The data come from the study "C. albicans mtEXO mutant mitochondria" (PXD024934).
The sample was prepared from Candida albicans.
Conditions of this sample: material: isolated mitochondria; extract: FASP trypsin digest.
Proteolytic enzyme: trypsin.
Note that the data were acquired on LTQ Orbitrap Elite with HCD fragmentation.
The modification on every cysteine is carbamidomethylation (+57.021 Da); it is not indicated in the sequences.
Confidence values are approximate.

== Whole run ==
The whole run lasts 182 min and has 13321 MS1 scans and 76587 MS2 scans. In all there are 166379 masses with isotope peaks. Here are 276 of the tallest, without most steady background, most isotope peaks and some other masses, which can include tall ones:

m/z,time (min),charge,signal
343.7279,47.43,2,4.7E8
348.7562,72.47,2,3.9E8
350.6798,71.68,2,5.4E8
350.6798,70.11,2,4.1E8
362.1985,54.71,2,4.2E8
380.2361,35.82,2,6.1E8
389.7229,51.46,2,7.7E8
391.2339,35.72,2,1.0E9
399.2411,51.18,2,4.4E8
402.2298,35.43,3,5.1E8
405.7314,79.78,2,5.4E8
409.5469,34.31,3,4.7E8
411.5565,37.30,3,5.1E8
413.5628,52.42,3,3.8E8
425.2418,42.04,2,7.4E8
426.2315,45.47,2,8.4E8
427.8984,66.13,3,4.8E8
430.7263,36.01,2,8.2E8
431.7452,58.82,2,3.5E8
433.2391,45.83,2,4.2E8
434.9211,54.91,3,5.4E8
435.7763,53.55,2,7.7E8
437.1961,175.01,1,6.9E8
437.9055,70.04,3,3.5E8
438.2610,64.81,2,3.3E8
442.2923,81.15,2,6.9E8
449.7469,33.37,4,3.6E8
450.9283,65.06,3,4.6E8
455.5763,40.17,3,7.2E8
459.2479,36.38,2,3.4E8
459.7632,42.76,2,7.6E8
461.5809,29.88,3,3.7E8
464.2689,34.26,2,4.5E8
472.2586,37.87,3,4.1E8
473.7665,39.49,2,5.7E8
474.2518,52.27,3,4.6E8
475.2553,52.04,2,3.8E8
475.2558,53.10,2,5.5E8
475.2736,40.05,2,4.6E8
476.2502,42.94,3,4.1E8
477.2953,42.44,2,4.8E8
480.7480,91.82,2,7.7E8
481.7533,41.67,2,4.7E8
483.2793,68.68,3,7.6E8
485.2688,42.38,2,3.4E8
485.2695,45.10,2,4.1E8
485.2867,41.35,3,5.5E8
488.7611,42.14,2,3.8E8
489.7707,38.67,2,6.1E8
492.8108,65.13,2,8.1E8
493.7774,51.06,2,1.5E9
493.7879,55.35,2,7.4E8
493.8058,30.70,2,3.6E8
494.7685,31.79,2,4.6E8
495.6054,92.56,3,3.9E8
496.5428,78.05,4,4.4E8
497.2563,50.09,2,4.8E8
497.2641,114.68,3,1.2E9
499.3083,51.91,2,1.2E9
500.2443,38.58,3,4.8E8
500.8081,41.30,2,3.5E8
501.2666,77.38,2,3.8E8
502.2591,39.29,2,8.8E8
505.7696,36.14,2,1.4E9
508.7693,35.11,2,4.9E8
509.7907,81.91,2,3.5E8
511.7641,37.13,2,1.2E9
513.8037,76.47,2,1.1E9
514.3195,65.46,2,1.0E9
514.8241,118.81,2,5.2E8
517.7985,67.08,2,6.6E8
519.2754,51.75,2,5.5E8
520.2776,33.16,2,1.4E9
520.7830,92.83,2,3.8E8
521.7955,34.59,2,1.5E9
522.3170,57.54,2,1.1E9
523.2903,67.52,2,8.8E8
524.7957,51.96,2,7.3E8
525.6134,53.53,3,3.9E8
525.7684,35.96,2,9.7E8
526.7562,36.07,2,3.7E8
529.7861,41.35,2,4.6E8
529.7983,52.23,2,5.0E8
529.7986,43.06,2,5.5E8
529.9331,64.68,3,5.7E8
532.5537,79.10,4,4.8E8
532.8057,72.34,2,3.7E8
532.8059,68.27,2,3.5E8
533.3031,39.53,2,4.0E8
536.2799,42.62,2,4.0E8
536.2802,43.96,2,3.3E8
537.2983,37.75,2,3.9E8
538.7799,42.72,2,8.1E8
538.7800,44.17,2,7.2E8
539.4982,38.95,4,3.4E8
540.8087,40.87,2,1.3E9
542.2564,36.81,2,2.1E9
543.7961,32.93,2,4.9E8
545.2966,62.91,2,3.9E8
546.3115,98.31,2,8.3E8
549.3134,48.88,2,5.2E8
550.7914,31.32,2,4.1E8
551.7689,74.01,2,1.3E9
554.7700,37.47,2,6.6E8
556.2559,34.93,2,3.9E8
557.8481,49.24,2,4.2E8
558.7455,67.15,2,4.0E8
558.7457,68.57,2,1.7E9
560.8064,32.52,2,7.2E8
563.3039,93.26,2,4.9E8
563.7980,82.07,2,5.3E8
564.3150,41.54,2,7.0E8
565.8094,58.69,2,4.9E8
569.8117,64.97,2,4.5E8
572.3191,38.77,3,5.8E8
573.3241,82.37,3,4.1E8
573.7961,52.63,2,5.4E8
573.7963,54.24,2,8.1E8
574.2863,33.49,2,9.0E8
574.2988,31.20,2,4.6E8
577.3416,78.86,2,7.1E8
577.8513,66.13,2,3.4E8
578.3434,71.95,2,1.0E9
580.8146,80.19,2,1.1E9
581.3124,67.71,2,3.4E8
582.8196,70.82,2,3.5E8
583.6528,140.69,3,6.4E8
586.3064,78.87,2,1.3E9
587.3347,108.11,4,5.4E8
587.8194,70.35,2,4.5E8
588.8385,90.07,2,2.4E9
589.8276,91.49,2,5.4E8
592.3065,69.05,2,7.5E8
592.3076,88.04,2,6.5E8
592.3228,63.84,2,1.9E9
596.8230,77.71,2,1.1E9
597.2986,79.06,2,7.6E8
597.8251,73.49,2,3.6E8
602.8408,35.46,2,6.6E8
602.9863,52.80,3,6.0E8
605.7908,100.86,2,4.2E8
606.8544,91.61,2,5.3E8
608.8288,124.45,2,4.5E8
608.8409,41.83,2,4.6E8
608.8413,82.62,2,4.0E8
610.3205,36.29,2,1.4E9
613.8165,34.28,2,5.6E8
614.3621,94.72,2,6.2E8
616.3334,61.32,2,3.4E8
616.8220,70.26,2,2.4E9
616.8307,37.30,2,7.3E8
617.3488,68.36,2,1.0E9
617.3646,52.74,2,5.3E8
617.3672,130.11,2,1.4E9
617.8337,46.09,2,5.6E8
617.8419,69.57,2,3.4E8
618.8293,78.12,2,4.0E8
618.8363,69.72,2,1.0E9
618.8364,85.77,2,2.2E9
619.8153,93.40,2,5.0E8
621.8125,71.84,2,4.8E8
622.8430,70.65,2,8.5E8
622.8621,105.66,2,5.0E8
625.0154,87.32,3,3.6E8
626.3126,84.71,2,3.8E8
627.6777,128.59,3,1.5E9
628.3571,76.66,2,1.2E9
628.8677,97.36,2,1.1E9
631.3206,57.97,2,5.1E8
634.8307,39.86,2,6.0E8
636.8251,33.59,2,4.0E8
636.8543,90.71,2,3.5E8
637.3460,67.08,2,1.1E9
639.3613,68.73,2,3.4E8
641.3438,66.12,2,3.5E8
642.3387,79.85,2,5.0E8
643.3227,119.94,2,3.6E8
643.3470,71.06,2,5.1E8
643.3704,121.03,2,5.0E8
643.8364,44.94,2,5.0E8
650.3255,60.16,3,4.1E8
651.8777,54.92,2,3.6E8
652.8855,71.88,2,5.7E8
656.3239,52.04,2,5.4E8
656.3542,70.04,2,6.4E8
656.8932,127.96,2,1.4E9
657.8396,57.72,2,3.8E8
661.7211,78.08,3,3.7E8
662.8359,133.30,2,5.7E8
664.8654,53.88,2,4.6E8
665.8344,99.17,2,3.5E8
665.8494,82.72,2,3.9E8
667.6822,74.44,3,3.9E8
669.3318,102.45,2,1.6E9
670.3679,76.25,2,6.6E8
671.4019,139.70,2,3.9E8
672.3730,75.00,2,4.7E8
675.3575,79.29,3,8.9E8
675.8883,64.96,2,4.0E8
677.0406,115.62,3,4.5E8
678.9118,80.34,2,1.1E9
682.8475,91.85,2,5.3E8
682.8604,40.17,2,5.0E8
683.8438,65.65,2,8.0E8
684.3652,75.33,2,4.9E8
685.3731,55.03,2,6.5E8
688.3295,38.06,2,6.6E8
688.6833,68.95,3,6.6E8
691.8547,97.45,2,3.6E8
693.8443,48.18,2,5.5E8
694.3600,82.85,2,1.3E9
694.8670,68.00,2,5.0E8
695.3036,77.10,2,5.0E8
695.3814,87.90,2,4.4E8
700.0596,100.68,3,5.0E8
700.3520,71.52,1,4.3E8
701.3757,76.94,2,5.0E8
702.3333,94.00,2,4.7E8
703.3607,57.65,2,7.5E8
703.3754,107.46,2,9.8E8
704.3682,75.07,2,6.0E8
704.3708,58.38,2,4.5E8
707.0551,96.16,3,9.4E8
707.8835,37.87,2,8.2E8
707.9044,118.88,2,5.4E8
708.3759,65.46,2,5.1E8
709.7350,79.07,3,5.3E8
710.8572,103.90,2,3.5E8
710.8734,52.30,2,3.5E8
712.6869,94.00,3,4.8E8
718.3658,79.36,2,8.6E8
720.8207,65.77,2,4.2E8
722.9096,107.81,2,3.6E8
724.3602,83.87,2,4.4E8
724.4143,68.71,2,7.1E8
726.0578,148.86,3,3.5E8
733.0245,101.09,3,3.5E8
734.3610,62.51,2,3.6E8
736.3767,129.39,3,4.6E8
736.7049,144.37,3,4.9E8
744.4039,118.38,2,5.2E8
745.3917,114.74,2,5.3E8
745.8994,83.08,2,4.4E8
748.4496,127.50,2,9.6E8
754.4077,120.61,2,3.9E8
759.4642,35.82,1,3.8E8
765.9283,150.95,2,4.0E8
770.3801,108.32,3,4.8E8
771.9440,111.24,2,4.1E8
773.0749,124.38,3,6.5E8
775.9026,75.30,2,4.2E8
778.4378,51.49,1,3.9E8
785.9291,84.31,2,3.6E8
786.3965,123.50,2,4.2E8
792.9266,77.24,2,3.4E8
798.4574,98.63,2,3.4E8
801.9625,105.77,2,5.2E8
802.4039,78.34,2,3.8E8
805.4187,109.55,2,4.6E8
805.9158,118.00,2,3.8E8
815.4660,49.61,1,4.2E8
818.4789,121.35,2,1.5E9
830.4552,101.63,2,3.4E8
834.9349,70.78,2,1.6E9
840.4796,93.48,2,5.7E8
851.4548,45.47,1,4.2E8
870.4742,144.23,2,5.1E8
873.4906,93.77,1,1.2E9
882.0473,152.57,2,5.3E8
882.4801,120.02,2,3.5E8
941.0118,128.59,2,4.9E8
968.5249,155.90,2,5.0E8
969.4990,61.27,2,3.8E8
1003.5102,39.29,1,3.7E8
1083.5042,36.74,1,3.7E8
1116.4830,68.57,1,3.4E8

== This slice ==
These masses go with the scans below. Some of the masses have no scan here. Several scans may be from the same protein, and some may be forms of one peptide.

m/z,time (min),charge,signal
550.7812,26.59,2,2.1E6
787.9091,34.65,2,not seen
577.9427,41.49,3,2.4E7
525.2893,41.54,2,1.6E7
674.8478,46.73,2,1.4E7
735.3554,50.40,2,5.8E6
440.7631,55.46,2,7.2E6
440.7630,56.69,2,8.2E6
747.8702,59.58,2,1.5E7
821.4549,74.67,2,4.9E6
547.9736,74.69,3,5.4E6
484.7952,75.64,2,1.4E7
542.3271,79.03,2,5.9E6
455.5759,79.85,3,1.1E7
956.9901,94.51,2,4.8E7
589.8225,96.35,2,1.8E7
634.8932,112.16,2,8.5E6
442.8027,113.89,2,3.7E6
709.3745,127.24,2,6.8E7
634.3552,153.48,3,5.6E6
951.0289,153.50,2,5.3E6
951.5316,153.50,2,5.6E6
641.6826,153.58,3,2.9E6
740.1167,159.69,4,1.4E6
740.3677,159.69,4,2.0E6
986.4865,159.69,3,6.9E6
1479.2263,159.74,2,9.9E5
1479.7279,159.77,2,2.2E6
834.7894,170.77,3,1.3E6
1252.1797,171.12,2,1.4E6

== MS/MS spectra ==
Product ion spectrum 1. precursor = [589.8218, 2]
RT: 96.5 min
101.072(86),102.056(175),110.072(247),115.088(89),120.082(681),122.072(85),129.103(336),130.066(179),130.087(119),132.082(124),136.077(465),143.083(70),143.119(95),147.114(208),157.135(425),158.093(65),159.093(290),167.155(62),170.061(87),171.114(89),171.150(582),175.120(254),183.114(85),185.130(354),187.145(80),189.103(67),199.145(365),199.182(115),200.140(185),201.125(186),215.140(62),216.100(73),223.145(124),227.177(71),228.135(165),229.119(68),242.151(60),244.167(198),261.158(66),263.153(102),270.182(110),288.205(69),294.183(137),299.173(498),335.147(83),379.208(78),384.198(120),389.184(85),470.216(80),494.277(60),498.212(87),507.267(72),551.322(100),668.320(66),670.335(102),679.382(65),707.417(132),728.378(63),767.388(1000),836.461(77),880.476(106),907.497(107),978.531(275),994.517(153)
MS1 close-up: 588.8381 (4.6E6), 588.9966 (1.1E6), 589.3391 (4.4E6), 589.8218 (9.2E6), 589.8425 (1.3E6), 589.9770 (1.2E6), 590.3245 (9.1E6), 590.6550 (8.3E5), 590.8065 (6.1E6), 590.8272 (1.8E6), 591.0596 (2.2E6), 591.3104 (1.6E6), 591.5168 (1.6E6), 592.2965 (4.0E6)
Best candidate: ALNLPYQFGR
Probability: 0.99
Ion assignments: y6 (767.388), F immonium (120.082), b3 (299.173), Y immonium (136.077), a2 (157.135), b2 (185.130), y1 (175.120), y8 (994.517), y6(2+) (384.198), y7 (880.476), y5 (670.335), Q immonium (101.072), internal-PYQ (389.184), y3 (379.208), y4 (507.267), y1-17 (158.093)
Likely co-fragmented peptide: VVAAEGVGSLFK/2 at m/z 588.84, with y1 (147.114), b2 (199.145), b3 (270.182), y2 (294.183), y5 (551.322), y7 (707.417), y8 (836.461), y9 (907.497), y10 (978.531)

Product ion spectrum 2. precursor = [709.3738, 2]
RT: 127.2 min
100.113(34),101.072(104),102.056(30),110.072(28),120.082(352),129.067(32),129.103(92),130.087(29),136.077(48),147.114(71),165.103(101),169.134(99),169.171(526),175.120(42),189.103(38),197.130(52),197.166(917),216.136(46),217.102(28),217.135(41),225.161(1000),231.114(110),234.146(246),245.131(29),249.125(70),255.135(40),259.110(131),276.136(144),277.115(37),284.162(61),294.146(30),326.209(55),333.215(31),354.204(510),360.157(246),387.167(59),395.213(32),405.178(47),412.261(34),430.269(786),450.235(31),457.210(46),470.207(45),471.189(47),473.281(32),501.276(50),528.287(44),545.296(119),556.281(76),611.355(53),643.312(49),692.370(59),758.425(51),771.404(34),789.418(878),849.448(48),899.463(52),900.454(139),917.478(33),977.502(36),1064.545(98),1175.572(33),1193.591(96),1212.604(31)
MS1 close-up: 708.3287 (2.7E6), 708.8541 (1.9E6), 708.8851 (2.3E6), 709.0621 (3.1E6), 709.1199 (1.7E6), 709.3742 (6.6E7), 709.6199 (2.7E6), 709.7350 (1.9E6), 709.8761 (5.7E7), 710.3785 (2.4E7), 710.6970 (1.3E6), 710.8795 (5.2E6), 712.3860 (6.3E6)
Best candidate: AGVVSSDEKEAGLR
Probability: 0.45
Ion assignments: y8-17 (900.454), a2 (101.072), y8-18 (899.463), b6 (501.276), y5-17 (528.287), y1 (175.120), y8 (917.478), b2 (129.067), y8-18(2+) (450.235), E immonium (102.056)

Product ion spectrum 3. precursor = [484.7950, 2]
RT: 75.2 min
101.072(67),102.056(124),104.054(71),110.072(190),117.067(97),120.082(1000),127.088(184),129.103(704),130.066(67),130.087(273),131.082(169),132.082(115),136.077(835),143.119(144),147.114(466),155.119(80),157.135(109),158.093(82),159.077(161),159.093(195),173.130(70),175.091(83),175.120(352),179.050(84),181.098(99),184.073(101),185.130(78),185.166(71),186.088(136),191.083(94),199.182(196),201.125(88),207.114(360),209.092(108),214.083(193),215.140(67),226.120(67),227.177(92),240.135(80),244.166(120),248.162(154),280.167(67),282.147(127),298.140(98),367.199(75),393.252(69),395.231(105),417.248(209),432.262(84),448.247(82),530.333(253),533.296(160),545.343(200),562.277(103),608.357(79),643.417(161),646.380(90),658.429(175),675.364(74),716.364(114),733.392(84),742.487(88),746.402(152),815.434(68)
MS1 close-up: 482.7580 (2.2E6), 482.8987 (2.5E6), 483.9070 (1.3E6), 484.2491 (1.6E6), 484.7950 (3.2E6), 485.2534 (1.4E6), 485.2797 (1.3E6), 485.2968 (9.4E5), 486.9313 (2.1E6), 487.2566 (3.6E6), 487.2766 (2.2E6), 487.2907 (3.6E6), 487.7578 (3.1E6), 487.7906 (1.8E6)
Best candidate: EPVLILER
Probability: 0.90
Ion assignments: y1 (175.120), y4 (530.333), y3 (417.248), y5 (643.417), a1 (102.056), b2-18 (209.092), y6 (742.487), y1-17 (158.093)

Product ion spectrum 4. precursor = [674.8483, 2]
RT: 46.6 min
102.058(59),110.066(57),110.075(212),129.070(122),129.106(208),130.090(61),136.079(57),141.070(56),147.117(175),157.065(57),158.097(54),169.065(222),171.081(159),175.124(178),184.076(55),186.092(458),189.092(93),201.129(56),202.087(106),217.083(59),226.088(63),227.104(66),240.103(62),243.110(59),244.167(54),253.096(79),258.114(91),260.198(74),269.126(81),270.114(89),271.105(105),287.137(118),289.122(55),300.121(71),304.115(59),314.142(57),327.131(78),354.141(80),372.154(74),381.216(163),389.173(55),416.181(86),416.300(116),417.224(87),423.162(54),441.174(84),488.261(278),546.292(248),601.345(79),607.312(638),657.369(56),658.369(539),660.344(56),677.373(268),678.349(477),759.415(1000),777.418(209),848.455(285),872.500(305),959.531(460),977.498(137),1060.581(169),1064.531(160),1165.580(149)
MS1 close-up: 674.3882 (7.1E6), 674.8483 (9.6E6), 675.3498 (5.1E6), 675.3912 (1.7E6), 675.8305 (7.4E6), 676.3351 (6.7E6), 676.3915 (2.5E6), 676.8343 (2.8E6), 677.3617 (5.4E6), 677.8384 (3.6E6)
Best candidate: GGSSTSITGIANQR
Probability: 0.99
Ion assignments: y7 (759.415), y6 (658.369), y9 (959.531), y8 (872.500), y4 (488.261), y10 (1060.581), b4-18 (271.105), y3 (417.224), y5 (601.345), b5-18 (372.154)
Likely co-fragmented peptide: GQTSEAVAPESFK/2 at m/z 675.83, with b3 (287.137), y3 (381.216), y5 (607.312), y6 (678.349), y7 (777.418), y8 (848.455), y9 (977.498), y10 (1064.531), y11 (1165.580)

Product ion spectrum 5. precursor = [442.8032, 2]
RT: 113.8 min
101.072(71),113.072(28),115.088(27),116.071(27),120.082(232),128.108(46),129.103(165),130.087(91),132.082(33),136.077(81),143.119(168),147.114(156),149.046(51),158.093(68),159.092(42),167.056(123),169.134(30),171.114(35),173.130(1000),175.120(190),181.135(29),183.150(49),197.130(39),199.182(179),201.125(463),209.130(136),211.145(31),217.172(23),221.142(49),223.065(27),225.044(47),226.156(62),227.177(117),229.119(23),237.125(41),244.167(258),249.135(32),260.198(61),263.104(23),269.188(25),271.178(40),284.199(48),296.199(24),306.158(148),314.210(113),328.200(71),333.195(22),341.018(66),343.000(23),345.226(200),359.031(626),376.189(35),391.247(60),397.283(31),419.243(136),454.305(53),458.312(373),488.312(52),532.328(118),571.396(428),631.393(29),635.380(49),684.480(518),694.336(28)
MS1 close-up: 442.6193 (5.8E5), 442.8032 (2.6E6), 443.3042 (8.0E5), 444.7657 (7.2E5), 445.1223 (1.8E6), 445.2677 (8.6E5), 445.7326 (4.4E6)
Best candidate: SLLLLGIR
Probability: 0.99
Ion assignments: a2 (173.130), y6 (684.480), b2 (201.125), y5 (571.396), y4 (458.312), y3 (345.226), y1 (175.120), internal-LL-28 (199.182), internal-LG-28 (143.119), internal-LL (227.177), b3 (314.210), y3-17 (328.200), y1-17 (158.093), internal-LLG (284.199), y2-17 (271.178), internal-LG (171.114), internal-LLLG (397.283), b3-18 (296.199)

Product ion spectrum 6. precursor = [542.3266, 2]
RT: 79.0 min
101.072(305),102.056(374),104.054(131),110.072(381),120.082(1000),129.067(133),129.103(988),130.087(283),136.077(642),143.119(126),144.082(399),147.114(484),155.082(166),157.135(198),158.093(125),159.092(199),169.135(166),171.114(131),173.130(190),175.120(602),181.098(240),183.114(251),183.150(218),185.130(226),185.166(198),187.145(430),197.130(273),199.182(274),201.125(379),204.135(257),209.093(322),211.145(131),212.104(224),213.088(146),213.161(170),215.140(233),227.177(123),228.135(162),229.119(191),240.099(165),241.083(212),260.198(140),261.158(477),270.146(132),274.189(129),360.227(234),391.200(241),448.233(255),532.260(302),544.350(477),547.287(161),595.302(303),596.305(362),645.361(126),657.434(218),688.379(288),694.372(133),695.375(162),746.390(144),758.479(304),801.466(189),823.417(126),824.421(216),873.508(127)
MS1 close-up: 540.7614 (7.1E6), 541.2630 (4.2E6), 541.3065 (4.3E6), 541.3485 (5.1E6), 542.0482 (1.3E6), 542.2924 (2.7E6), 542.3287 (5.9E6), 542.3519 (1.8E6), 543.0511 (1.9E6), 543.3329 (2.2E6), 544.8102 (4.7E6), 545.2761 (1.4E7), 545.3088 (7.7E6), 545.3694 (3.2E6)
Best candidate: EPVTLALVGGK
Probability: 0.99
Ion assignments: y1-18 (129.103), y1 (147.114), y3 (261.158), y6 (544.350), a1 (102.056), b2-18 (209.093), y8 (758.479), y1-17 (130.087), y2 (204.135), y4 (360.227), y7 (657.434)

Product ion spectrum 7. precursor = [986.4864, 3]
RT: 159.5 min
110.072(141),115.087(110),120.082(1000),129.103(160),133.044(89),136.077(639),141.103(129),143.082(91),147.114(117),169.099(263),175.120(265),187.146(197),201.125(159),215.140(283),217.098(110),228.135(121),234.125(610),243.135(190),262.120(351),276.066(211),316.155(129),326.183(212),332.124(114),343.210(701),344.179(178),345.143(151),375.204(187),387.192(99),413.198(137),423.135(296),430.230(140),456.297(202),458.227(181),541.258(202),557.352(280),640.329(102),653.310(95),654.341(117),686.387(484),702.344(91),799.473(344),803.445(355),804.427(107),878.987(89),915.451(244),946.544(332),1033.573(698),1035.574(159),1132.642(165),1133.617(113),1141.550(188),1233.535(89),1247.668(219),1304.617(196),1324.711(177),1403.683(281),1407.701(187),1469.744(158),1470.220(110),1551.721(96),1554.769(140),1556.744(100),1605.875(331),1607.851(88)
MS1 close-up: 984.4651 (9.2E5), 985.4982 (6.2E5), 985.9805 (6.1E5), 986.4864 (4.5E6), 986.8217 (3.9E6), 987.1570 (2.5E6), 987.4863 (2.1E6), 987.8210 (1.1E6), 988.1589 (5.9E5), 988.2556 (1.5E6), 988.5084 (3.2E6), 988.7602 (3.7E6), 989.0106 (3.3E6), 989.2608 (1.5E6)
Best candidate: NFIGAFHQPEYVFCDVSFLETLPAR
Probability: 0.99
Ion assignments: F immonium (120.082), y3 (343.210), y9 (1033.573), Y immonium (136.077), a2 (234.125), y6 (686.387), b2 (262.120), y7 (799.473), y8 (946.544), internal-FCD (423.135), internal-TL (215.140), b12 (1403.683), y1 (175.120), internal-PA (169.099), b8 (915.451), y11 (1247.668), y3-17 (326.183), internal-CD (276.066), y4 (456.297), internal-TL-28 (187.146), b11 (1304.617), internal-LE (243.135), b10 (1141.550), b3 (375.204), y12 (1407.701), b8(2+) (458.227), y10 (1132.642), H immonium (110.072), y13 (1554.769), internal-FHQ (413.198), internal-PA-28 (141.103), b12(2+) (702.344), C(cam) immonium (133.044)

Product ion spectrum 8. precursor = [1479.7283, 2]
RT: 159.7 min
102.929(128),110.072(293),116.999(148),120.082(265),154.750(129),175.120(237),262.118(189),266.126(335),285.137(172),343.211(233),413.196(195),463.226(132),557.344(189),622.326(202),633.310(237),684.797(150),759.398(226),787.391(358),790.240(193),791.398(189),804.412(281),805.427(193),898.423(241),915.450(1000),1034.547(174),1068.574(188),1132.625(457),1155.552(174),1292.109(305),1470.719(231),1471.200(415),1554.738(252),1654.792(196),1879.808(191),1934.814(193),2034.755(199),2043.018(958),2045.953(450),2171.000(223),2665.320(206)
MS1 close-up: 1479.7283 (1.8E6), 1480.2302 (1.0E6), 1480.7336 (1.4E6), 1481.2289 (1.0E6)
Best candidate: NFIGAFHQPEYVFCDVSFLETLPAR picked at isotope +1
Probability: 0.90
Ion assignments: b8 (915.450), y17 (2043.018), y10 (1132.625), b7 (787.391), internal-HQ (266.126), y22(2+) (1292.109), H immonium (110.072), F immonium (120.082), y13 (1554.738), b8-17 (898.423), b6-17 (633.310), y1 (175.120), y3 (343.211), precursor-17(2+) (1470.719), a7 (759.398), internal-FHQ (413.196), b2 (262.118), y5 (557.344), internal-FH (285.137)

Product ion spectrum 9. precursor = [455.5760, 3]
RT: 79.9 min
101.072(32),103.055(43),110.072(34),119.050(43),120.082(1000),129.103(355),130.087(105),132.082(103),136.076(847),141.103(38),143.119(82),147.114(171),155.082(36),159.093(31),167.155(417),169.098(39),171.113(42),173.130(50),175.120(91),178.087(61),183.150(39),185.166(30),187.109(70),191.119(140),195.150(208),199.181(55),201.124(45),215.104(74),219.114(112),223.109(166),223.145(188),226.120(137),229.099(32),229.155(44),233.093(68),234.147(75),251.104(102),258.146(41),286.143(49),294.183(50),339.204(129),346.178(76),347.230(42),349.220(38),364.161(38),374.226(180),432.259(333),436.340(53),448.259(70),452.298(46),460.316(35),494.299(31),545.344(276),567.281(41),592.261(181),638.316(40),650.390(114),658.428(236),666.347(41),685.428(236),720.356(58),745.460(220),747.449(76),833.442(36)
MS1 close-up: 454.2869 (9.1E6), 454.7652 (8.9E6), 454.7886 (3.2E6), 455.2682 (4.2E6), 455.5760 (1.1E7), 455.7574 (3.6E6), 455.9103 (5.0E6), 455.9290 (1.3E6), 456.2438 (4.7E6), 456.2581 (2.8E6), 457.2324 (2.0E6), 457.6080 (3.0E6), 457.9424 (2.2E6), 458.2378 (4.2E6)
Best candidate: FAVDVLKPMGCK
Probability: 0.99
Ion assignments: F immonium (120.082), y1-18 (129.103), y5 (592.261), y1 (147.114), a2 (191.119), b2 (219.114), y1-17 (130.087), y6 (720.356), internal-AVD (286.143), y7 (833.442)
Likely co-fragmented peptide: YSLLGSIR/2 at m/z 454.77, with y1 (175.120), b2 (251.104), y4 (432.259), y5 (545.344), y6 (658.428), y7 (745.460)

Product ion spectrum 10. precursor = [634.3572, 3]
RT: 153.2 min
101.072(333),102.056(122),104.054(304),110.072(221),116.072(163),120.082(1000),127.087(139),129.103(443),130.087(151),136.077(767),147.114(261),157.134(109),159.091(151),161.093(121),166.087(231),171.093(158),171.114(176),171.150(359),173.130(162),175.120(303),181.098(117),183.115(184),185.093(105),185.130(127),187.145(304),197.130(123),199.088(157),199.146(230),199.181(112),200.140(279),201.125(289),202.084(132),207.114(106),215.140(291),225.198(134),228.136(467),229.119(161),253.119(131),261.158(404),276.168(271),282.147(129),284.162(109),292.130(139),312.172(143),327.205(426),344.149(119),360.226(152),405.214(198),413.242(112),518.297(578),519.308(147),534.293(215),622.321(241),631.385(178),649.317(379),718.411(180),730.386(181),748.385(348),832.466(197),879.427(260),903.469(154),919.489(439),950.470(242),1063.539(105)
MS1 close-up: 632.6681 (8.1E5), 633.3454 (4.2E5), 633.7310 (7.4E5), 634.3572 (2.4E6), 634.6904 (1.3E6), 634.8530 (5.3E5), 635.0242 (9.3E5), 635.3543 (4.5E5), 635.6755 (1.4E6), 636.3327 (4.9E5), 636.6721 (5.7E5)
Best candidate: VVQVPTTLLAMVDSSVGGK
Probability: 0.99
Ion assignments: y1-18 (129.103), b3 (327.205), y3 (261.158), y7 (649.317), a2 (171.150), y8 (748.385), Q immonium (101.072), M immonium (104.054), y1 (147.114), y9 (879.427), y10 (950.470), b2 (199.146), y6 (534.293), y8-18 (730.386), y4 (360.226), y1-17 (130.087), internal-PTTL (413.242), y11 (1063.539)
Likely co-fragmented peptide: STLNIDDLLSNSILETR/3 at m/z 635.34, with y1 (175.120), y2 (276.168), y3 (405.214), y4 (518.297), y5 (631.385), y6 (718.411), y8 (919.489)

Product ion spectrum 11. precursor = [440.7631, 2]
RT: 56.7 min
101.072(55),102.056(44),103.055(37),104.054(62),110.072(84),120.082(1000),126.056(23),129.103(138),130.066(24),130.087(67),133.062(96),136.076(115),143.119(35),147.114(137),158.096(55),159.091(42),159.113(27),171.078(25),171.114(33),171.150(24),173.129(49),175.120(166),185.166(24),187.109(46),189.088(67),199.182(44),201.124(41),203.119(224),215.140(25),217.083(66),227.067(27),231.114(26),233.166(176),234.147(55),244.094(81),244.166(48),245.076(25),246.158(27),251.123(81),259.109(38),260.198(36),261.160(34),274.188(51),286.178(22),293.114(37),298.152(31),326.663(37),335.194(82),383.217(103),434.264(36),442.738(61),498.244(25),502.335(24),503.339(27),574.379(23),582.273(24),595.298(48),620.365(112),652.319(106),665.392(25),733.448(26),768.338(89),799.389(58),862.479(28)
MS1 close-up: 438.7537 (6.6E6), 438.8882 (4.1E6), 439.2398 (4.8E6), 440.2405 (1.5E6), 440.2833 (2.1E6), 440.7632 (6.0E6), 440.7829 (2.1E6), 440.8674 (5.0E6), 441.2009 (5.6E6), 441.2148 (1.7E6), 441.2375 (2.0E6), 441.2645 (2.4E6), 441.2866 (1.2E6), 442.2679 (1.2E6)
Best candidate: FLSVVTSK
Probability: 0.99
Ion assignments: F immonium (120.082), a2 (233.166), y1-18 (129.103), y1 (147.114), y6 (620.365), y3 (335.194), y1-17 (130.087), y2 (234.147), y4 (434.264), b2 (261.160), y7 (733.448), internal-SVV (286.178)
Likely co-fragmented peptide: FMDQFGPDHAR/3 at m/z 440.87, with y1 (175.120), y2 (246.158), y3 (383.217), y4 (498.244), y5 (595.298), y6 (652.319), y7 (799.389)

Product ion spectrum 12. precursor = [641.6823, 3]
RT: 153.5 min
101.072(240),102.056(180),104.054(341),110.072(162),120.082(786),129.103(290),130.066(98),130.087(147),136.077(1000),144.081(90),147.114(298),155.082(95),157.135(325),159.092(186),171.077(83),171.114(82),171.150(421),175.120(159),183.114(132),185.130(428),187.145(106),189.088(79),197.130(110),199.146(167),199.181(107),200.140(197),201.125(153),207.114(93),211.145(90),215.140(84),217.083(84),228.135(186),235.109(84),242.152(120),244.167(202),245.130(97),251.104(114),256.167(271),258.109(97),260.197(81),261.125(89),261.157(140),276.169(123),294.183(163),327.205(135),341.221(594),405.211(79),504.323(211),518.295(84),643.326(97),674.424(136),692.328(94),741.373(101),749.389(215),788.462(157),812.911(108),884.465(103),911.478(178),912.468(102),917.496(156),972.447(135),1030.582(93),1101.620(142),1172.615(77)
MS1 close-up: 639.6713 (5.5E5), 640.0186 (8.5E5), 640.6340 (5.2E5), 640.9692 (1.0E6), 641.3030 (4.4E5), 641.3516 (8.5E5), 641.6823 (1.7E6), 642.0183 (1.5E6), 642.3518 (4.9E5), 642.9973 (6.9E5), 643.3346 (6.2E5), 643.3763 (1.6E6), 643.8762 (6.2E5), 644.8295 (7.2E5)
Best candidate: VVQVPTTLLAMVDSSVGGK, carrying a sodium ion in place of a proton (+21.982 Da) at an undetermined site
Probability: 0.40
Ion assignments: a2 (171.150), M immonium (104.054), y1 (147.114), y1-18 (129.103), Q immonium (101.072), y15(2+) (749.389), b2 (199.146), y1-17 (130.087), y3 (261.157), b3 (327.205), y10 (972.447)

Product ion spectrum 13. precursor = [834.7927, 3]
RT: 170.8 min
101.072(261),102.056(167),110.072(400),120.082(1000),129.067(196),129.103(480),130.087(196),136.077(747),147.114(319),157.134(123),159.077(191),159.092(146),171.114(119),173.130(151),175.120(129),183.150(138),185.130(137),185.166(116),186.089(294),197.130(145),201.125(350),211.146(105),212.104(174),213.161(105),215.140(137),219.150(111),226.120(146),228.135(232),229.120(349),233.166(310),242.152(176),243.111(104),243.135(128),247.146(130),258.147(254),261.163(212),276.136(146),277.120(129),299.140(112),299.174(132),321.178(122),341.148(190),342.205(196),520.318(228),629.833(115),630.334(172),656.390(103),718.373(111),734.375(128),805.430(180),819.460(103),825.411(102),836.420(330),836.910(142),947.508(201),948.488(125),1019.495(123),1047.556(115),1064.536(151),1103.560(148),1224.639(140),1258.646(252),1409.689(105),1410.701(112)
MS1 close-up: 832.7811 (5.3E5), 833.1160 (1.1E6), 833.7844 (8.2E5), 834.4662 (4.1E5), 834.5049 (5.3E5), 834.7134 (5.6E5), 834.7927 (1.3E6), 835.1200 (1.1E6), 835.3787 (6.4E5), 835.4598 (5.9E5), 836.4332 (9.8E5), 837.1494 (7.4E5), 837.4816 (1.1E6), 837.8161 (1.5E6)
Best candidate: LGVAYVDLQLTAPNELIEEISSK
Probability: 0.90
Ion assignments: Y immonium (136.077), y1-18 (129.103), y1 (147.114), Q immonium (101.072), y11 (1258.646), y1-17 (130.087), y7 (805.430), y11(2+) isotope (630.334), E immonium (102.056), y3 (321.178), b2 (171.114), y11(2+) (629.833), y9 (1047.556), b7 (718.373)

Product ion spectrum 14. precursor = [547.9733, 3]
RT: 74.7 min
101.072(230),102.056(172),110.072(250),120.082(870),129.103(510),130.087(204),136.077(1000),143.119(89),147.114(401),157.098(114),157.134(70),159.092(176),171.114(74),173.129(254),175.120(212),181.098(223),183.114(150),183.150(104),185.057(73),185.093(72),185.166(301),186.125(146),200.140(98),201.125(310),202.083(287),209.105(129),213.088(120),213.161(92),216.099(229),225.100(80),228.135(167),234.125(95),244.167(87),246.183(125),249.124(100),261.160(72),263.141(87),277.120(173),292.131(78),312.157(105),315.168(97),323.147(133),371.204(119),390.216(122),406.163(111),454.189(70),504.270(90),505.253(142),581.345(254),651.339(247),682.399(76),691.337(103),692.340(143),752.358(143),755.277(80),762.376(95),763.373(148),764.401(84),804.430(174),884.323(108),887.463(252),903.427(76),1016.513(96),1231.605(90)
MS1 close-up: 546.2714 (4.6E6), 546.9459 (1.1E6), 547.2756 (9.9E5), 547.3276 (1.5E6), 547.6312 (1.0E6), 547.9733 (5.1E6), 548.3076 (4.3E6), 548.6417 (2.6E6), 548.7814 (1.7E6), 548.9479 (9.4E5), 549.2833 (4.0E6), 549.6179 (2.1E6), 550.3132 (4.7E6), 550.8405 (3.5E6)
Best candidate: LSQVLNGTFTPISHK
Probability: 0.90
Ion assignments: F immonium (120.082), y1-18 (129.103), y1 (147.114), b2 (201.125), a2 (173.129), y5 (581.345), H immonium (110.072), Q immonium (101.072), y1-17 (130.087), b2-18 (183.114), y3 (371.204), b3-17 (312.157), internal-SQV (315.168), y6 (682.399)

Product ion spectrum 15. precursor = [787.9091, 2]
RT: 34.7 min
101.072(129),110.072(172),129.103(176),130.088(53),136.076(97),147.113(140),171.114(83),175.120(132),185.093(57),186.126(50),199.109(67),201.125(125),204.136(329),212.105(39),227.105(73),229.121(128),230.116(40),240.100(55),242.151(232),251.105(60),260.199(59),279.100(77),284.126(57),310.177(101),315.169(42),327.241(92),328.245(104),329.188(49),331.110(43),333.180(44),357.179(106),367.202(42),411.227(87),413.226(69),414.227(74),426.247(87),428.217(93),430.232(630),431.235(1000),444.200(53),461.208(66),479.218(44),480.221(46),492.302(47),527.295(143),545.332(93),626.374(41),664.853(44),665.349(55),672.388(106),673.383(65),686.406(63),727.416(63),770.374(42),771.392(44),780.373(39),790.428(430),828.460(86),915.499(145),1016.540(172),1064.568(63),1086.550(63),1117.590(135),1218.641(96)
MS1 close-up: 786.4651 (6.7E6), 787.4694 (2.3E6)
Best candidate: VEQTTTSTTVTGPPR
Probability: 0.99
Ion assignments: y10 (1016.540), y9 (915.499), y5 (527.295), y11 (1117.590), y1 (175.120), Q immonium (101.072), b2 (229.121), a2 (201.125), b3 (357.179), y12 (1218.641), y4 (426.247), y8 (828.460), y7 (727.416), y13-17(2+) (665.349), a3 (329.188), y13-18(2+) (664.853), y6 (626.374)

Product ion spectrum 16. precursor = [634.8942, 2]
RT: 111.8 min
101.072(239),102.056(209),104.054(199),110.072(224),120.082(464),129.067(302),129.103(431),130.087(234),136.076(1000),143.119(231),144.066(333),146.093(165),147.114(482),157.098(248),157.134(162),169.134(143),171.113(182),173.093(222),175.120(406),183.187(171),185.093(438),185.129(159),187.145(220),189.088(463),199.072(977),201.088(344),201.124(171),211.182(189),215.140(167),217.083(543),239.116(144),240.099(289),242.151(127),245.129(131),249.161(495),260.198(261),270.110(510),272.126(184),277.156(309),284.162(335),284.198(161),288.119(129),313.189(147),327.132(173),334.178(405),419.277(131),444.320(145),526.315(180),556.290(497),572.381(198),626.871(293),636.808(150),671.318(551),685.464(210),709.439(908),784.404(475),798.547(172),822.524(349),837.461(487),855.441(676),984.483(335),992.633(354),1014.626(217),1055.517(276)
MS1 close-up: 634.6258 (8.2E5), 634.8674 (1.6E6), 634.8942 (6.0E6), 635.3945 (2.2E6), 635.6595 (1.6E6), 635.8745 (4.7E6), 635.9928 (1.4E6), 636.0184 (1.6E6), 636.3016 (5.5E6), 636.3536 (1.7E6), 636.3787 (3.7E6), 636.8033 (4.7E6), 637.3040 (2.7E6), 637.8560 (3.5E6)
Best candidate: YLGILPPVAVAR
Probability: 0.90
Ion assignments: Y immonium (136.076), y7 (709.439), a2 (249.161), y1 (175.120), b3 (334.178), y10 (992.633), y8 (822.524), b2 (277.156), internal-LGI (284.198), internal-AVA (242.151)

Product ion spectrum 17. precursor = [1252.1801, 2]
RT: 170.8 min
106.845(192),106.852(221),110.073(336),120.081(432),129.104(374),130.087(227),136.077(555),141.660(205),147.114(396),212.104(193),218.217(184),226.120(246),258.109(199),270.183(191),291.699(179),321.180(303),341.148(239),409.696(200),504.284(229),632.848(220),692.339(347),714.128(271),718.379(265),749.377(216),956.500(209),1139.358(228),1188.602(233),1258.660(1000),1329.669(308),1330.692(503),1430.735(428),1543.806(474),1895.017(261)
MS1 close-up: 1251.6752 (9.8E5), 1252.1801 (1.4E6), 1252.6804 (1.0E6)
Best candidate: LGVAYVDLQLTAPNELIEEISSK picked at isotope +1
Probability: 0.90
Ion assignments: y11 (1258.660), Y immonium (136.077), y14 (1543.806), y13 (1430.735), y1 (147.114), y1-18 (129.104), y6 (692.339), y12 (1329.669), y3 (321.180), b7 (718.379), internal-PNE (341.148), b5 (504.284), y1-17 (130.087), internal-PN (212.104), b3 (270.183)

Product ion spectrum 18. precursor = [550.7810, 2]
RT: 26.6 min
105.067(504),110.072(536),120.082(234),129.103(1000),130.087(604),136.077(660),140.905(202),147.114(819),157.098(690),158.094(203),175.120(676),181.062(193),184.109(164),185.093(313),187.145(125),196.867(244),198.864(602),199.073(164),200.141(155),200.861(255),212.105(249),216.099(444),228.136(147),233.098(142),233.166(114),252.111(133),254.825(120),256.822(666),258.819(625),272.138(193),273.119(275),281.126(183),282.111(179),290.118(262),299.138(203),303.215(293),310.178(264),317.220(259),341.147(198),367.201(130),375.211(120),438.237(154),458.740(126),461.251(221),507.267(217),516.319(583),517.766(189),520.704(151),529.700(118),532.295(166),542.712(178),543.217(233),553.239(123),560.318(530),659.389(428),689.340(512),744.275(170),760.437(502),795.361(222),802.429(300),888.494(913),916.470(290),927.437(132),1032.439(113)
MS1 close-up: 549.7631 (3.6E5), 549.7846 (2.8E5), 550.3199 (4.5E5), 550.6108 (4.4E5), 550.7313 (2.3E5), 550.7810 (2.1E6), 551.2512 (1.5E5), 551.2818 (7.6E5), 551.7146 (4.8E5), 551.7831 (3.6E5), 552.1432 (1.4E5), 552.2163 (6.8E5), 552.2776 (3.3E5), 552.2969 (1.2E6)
Best candidate: SPNLHNAGYK
Probability: 0.99
Ion assignments: y1-18 (129.103), y1 (147.114), a2 (157.098), Y immonium (136.077), y1-17 (130.087), H immonium (110.072), y6 (689.340), b2 (185.093), y7 (802.429), y8 (916.470), y2 (310.178), y9(2+) (507.267), b3 (299.138), b3-18 (281.126), b3-17 (282.111), y4 (438.237), y3 (367.201), y8(2+) (458.740)

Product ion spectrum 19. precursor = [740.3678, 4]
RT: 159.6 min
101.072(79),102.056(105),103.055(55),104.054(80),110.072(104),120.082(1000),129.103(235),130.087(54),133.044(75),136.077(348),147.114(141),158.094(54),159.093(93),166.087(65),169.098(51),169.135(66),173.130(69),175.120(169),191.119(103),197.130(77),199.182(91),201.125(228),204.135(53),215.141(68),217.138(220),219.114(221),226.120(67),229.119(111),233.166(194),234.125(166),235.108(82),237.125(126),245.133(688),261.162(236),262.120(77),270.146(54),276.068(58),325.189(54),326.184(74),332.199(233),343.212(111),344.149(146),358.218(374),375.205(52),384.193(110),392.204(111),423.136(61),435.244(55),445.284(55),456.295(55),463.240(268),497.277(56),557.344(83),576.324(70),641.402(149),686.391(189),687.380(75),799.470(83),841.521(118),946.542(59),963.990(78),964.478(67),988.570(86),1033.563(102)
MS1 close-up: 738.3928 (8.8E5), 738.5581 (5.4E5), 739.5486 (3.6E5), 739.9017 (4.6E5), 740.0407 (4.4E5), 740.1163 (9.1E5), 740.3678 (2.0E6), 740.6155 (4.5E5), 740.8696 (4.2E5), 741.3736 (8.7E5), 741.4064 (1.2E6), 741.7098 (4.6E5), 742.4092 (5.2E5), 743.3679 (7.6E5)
Best candidate: NFIGAFHQPEYVFCDVSFLETLPAR picked at isotope +1
Probability: 0.90
Ion assignments: F immonium (120.082), Y immonium (136.077), y6 (686.391), y1 (175.120), a2 (234.125), y3 (343.212), E immonium (102.056), H immonium (110.072), y5 (557.344), y7 (799.470), Q immonium (101.072), b2 (262.120), C(cam) immonium (133.044), y3-17 (326.184), y16-18(2+) (964.478), internal-FCD (423.136), y8 (946.542), y4 (456.295), y1-17 (158.094), b3 (375.205)

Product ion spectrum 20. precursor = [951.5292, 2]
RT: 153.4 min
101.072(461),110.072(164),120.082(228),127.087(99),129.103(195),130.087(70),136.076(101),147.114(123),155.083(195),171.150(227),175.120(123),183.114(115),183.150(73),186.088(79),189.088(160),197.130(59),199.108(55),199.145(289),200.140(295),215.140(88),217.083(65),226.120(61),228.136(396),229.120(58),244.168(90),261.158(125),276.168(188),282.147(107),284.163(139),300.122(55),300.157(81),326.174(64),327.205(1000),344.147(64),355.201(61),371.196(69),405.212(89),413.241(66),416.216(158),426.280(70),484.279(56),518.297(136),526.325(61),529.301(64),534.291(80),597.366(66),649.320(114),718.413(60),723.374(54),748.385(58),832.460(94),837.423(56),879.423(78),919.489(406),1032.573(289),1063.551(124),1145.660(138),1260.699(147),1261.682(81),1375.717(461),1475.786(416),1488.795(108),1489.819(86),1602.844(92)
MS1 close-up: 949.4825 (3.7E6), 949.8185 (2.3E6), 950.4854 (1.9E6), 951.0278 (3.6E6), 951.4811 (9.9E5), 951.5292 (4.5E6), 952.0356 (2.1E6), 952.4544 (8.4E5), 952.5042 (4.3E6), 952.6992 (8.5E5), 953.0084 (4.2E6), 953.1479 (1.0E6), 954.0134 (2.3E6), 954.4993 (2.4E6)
Best candidate: VVQVPTTLLAMVDSSVGGK picked at isotope +1
Probability: 0.99
Ion assignments: b3 (327.205), Q immonium (101.072), y15 (1475.786), b2 (199.145), a2 (171.150), y1-18 (129.103), y3 (261.158), y11 (1063.551), y1 (147.114), y7 (649.320), internal-PTT-18 (282.147), internal-PTT (300.157), y6 (534.291), y9 (879.423), y1-17 (130.087), internal-PTTL (413.241), internal-PTTLLA (597.366), internal-PTTLL (526.325), y8 (748.385)

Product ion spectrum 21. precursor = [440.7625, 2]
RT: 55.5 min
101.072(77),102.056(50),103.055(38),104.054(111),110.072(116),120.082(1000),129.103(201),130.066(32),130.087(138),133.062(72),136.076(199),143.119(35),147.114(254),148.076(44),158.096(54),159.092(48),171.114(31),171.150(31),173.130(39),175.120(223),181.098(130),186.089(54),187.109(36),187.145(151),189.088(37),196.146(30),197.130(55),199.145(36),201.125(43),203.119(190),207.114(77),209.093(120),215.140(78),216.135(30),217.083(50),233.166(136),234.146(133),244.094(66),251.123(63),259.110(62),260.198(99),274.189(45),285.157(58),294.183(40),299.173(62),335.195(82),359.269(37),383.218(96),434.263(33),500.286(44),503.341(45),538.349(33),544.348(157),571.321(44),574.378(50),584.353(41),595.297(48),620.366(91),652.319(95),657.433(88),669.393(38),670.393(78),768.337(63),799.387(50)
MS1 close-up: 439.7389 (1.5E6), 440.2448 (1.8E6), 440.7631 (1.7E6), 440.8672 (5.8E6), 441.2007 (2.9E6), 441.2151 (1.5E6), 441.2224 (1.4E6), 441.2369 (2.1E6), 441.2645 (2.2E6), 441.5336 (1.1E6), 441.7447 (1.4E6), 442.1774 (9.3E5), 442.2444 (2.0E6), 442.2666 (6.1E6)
Same precursor as scan 11. Shared peaks include that scan's y1, y2, y3, y4 and y6.
Best candidate: FLSVVTSK
Probability: 0.99
Ion assignments: F immonium (120.082), y1 (147.114), y1-18 (129.103), y1-17 (130.087), a2 (233.166), y2 (234.146), y6 (620.366), y3 (335.195), y4 (434.263), y2-18 (216.135)
Likely co-fragmented peptide: FMDQFGPDHAR/3 at m/z 440.87, with y1 (175.120), y3 (383.218), y5 (595.297), y6 (652.319), y7 (799.387)

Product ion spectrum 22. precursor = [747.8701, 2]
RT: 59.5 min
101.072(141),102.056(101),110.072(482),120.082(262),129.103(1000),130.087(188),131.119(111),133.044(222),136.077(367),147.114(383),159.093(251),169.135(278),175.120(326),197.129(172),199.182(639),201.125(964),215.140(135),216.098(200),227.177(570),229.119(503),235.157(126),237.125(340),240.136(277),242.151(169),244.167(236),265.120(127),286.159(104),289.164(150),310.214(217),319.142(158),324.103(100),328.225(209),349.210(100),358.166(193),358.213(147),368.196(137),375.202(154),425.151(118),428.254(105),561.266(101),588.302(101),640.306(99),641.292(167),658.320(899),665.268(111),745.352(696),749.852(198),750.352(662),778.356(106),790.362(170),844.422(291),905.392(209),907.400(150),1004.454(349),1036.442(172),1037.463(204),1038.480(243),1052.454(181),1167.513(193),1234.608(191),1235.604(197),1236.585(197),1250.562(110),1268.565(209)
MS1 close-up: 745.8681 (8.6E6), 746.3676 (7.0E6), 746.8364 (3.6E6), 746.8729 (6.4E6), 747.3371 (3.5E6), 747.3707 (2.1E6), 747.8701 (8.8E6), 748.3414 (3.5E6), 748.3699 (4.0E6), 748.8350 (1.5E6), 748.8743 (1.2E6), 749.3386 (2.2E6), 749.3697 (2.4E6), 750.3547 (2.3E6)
Best candidate: LLTYCVSPGENNK
Probability: 0.99
Ion assignments: y1-18 (129.103), y6 (658.320), y7 (745.352), a2 (199.182), b2 (227.177), y1 (147.114), Y immonium (136.077), y9 (1004.454), y8 (844.422), C(cam) immonium (133.044), b3-18 (310.214), b3 (328.225), y11 (1268.565), y10 (1167.513), y1-17 (130.087), y6-17 (641.292), y3 (375.202), internal-TYC (425.151), y11-18 (1250.562), y5 (561.266), E immonium (102.056), y6-18 (640.306)
Likely co-fragmented peptide: DITNFDSDTENPK/2 at m/z 748.33, with b2 (229.119), y2 (244.167), y3 (358.213), y5 (588.302), y7 (790.362), y8 (905.392), y9 (1052.454)

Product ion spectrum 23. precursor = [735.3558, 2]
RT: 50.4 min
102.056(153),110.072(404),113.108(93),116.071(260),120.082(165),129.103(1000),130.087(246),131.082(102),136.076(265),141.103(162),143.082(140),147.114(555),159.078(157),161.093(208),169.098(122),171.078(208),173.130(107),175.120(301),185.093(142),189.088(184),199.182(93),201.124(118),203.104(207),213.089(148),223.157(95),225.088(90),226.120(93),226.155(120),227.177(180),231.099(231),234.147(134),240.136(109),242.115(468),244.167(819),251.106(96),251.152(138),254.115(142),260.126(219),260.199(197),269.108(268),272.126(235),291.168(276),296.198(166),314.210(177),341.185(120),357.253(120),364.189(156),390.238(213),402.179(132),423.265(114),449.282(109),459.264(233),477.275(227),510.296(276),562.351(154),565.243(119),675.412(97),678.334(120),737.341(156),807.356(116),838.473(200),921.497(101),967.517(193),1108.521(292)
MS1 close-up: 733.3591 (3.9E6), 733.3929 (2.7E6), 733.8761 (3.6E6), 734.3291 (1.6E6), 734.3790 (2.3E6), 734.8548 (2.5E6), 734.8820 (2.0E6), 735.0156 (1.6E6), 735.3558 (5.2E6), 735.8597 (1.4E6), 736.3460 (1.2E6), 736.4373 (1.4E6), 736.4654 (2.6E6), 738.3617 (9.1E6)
Best candidate: STTEEYTYHIPK picked at isotope +1
Probability: 0.80
Ion assignments: y1-18 (129.103), y2 (244.167), y1 (147.114), H immonium (110.072), Y immonium (136.076), y1-17 (130.087), b3-18 (272.126), a2 (161.093), b2-18 (171.078), b2 (189.088), E immonium (102.056), internal-TYH (402.179), y3 (357.253), y2-18 (226.155), internal-YTYH (565.243), y7 (921.497)

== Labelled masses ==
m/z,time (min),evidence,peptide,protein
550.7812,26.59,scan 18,SPNLHNAGYK,ARO1
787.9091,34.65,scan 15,VEQTTTSTTVTGPPR,ARO1
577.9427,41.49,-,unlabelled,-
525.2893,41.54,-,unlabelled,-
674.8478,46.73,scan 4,GGSSTSITGIANQR,ARO1
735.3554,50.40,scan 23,STTEEYTYHIPK picked at isotope +1 (uncertain),"ARO1, if the peptide is right"
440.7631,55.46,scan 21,FLSVVTSK,ARO1
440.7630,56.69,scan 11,FLSVVTSK,ARO1
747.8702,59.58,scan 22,LLTYCVSPGENNK,ARO1
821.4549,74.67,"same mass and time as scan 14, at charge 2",LSQVLNGTFTPISHK,ARO1
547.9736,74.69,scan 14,LSQVLNGTFTPISHK,ARO1
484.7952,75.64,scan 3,EPVLILER,ARO1
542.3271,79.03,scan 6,EPVTLALVGGK,ARO1
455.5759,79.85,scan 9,FAVDVLKPMGCK,ARO1
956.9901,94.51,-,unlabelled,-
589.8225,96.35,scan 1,ALNLPYQFGR,ARO1
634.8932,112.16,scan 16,YLGILPPVAVAR,ARO1
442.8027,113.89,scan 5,SLLLLGIR,ARO1
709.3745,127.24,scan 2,AGVVSSDEKEAGLR (only a guess),"ARO1, if the peptide is right"
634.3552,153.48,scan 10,VVQVPTTLLAMVDSSVGGK,ARO1
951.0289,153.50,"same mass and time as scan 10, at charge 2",VVQVPTTLLAMVDSSVGGK,ARO1
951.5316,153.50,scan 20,VVQVPTTLLAMVDSSVGGK picked at isotope +1,ARO1
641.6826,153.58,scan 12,VVQVPTTLLAMVDSSVGGK + a sodium ion in place of a proton (+21.982 Da) (site open) (only a guess),"ARO1, if the peptide is right"
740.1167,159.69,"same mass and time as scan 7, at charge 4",NFIGAFHQPEYVFCDVSFLETLPAR,ARO1
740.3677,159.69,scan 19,NFIGAFHQPEYVFCDVSFLETLPAR picked at isotope +1,ARO1
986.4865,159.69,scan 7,NFIGAFHQPEYVFCDVSFLETLPAR,ARO1
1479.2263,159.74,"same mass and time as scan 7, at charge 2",NFIGAFHQPEYVFCDVSFLETLPAR,ARO1
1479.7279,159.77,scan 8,NFIGAFHQPEYVFCDVSFLETLPAR picked at isotope +1,ARO1
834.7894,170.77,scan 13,LGVAYVDLQLTAPNELIEEISSK,ARO1
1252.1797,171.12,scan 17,LGVAYVDLQLTAPNELIEEISSK picked at isotope +1,ARO1

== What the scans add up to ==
- Scans 1, 3, 4, 5, 6, 7, 8, 9, 10, 11, 13, 14, 15, 16, 17, 18, 19, 20, 21 and 22: 15 peptides of Pentafunctional AROM polypeptide (ARO1, Q5AME2). These scans cover residues 71-83, 131-149, 159-183, 214-221, 297-308, 580-590, 673-699, 729-742, 811-818, 1124-1154, 1231-1245 and 1286-1305 of its 1551 residues. Scans 2, 12 and 23 may belong here too.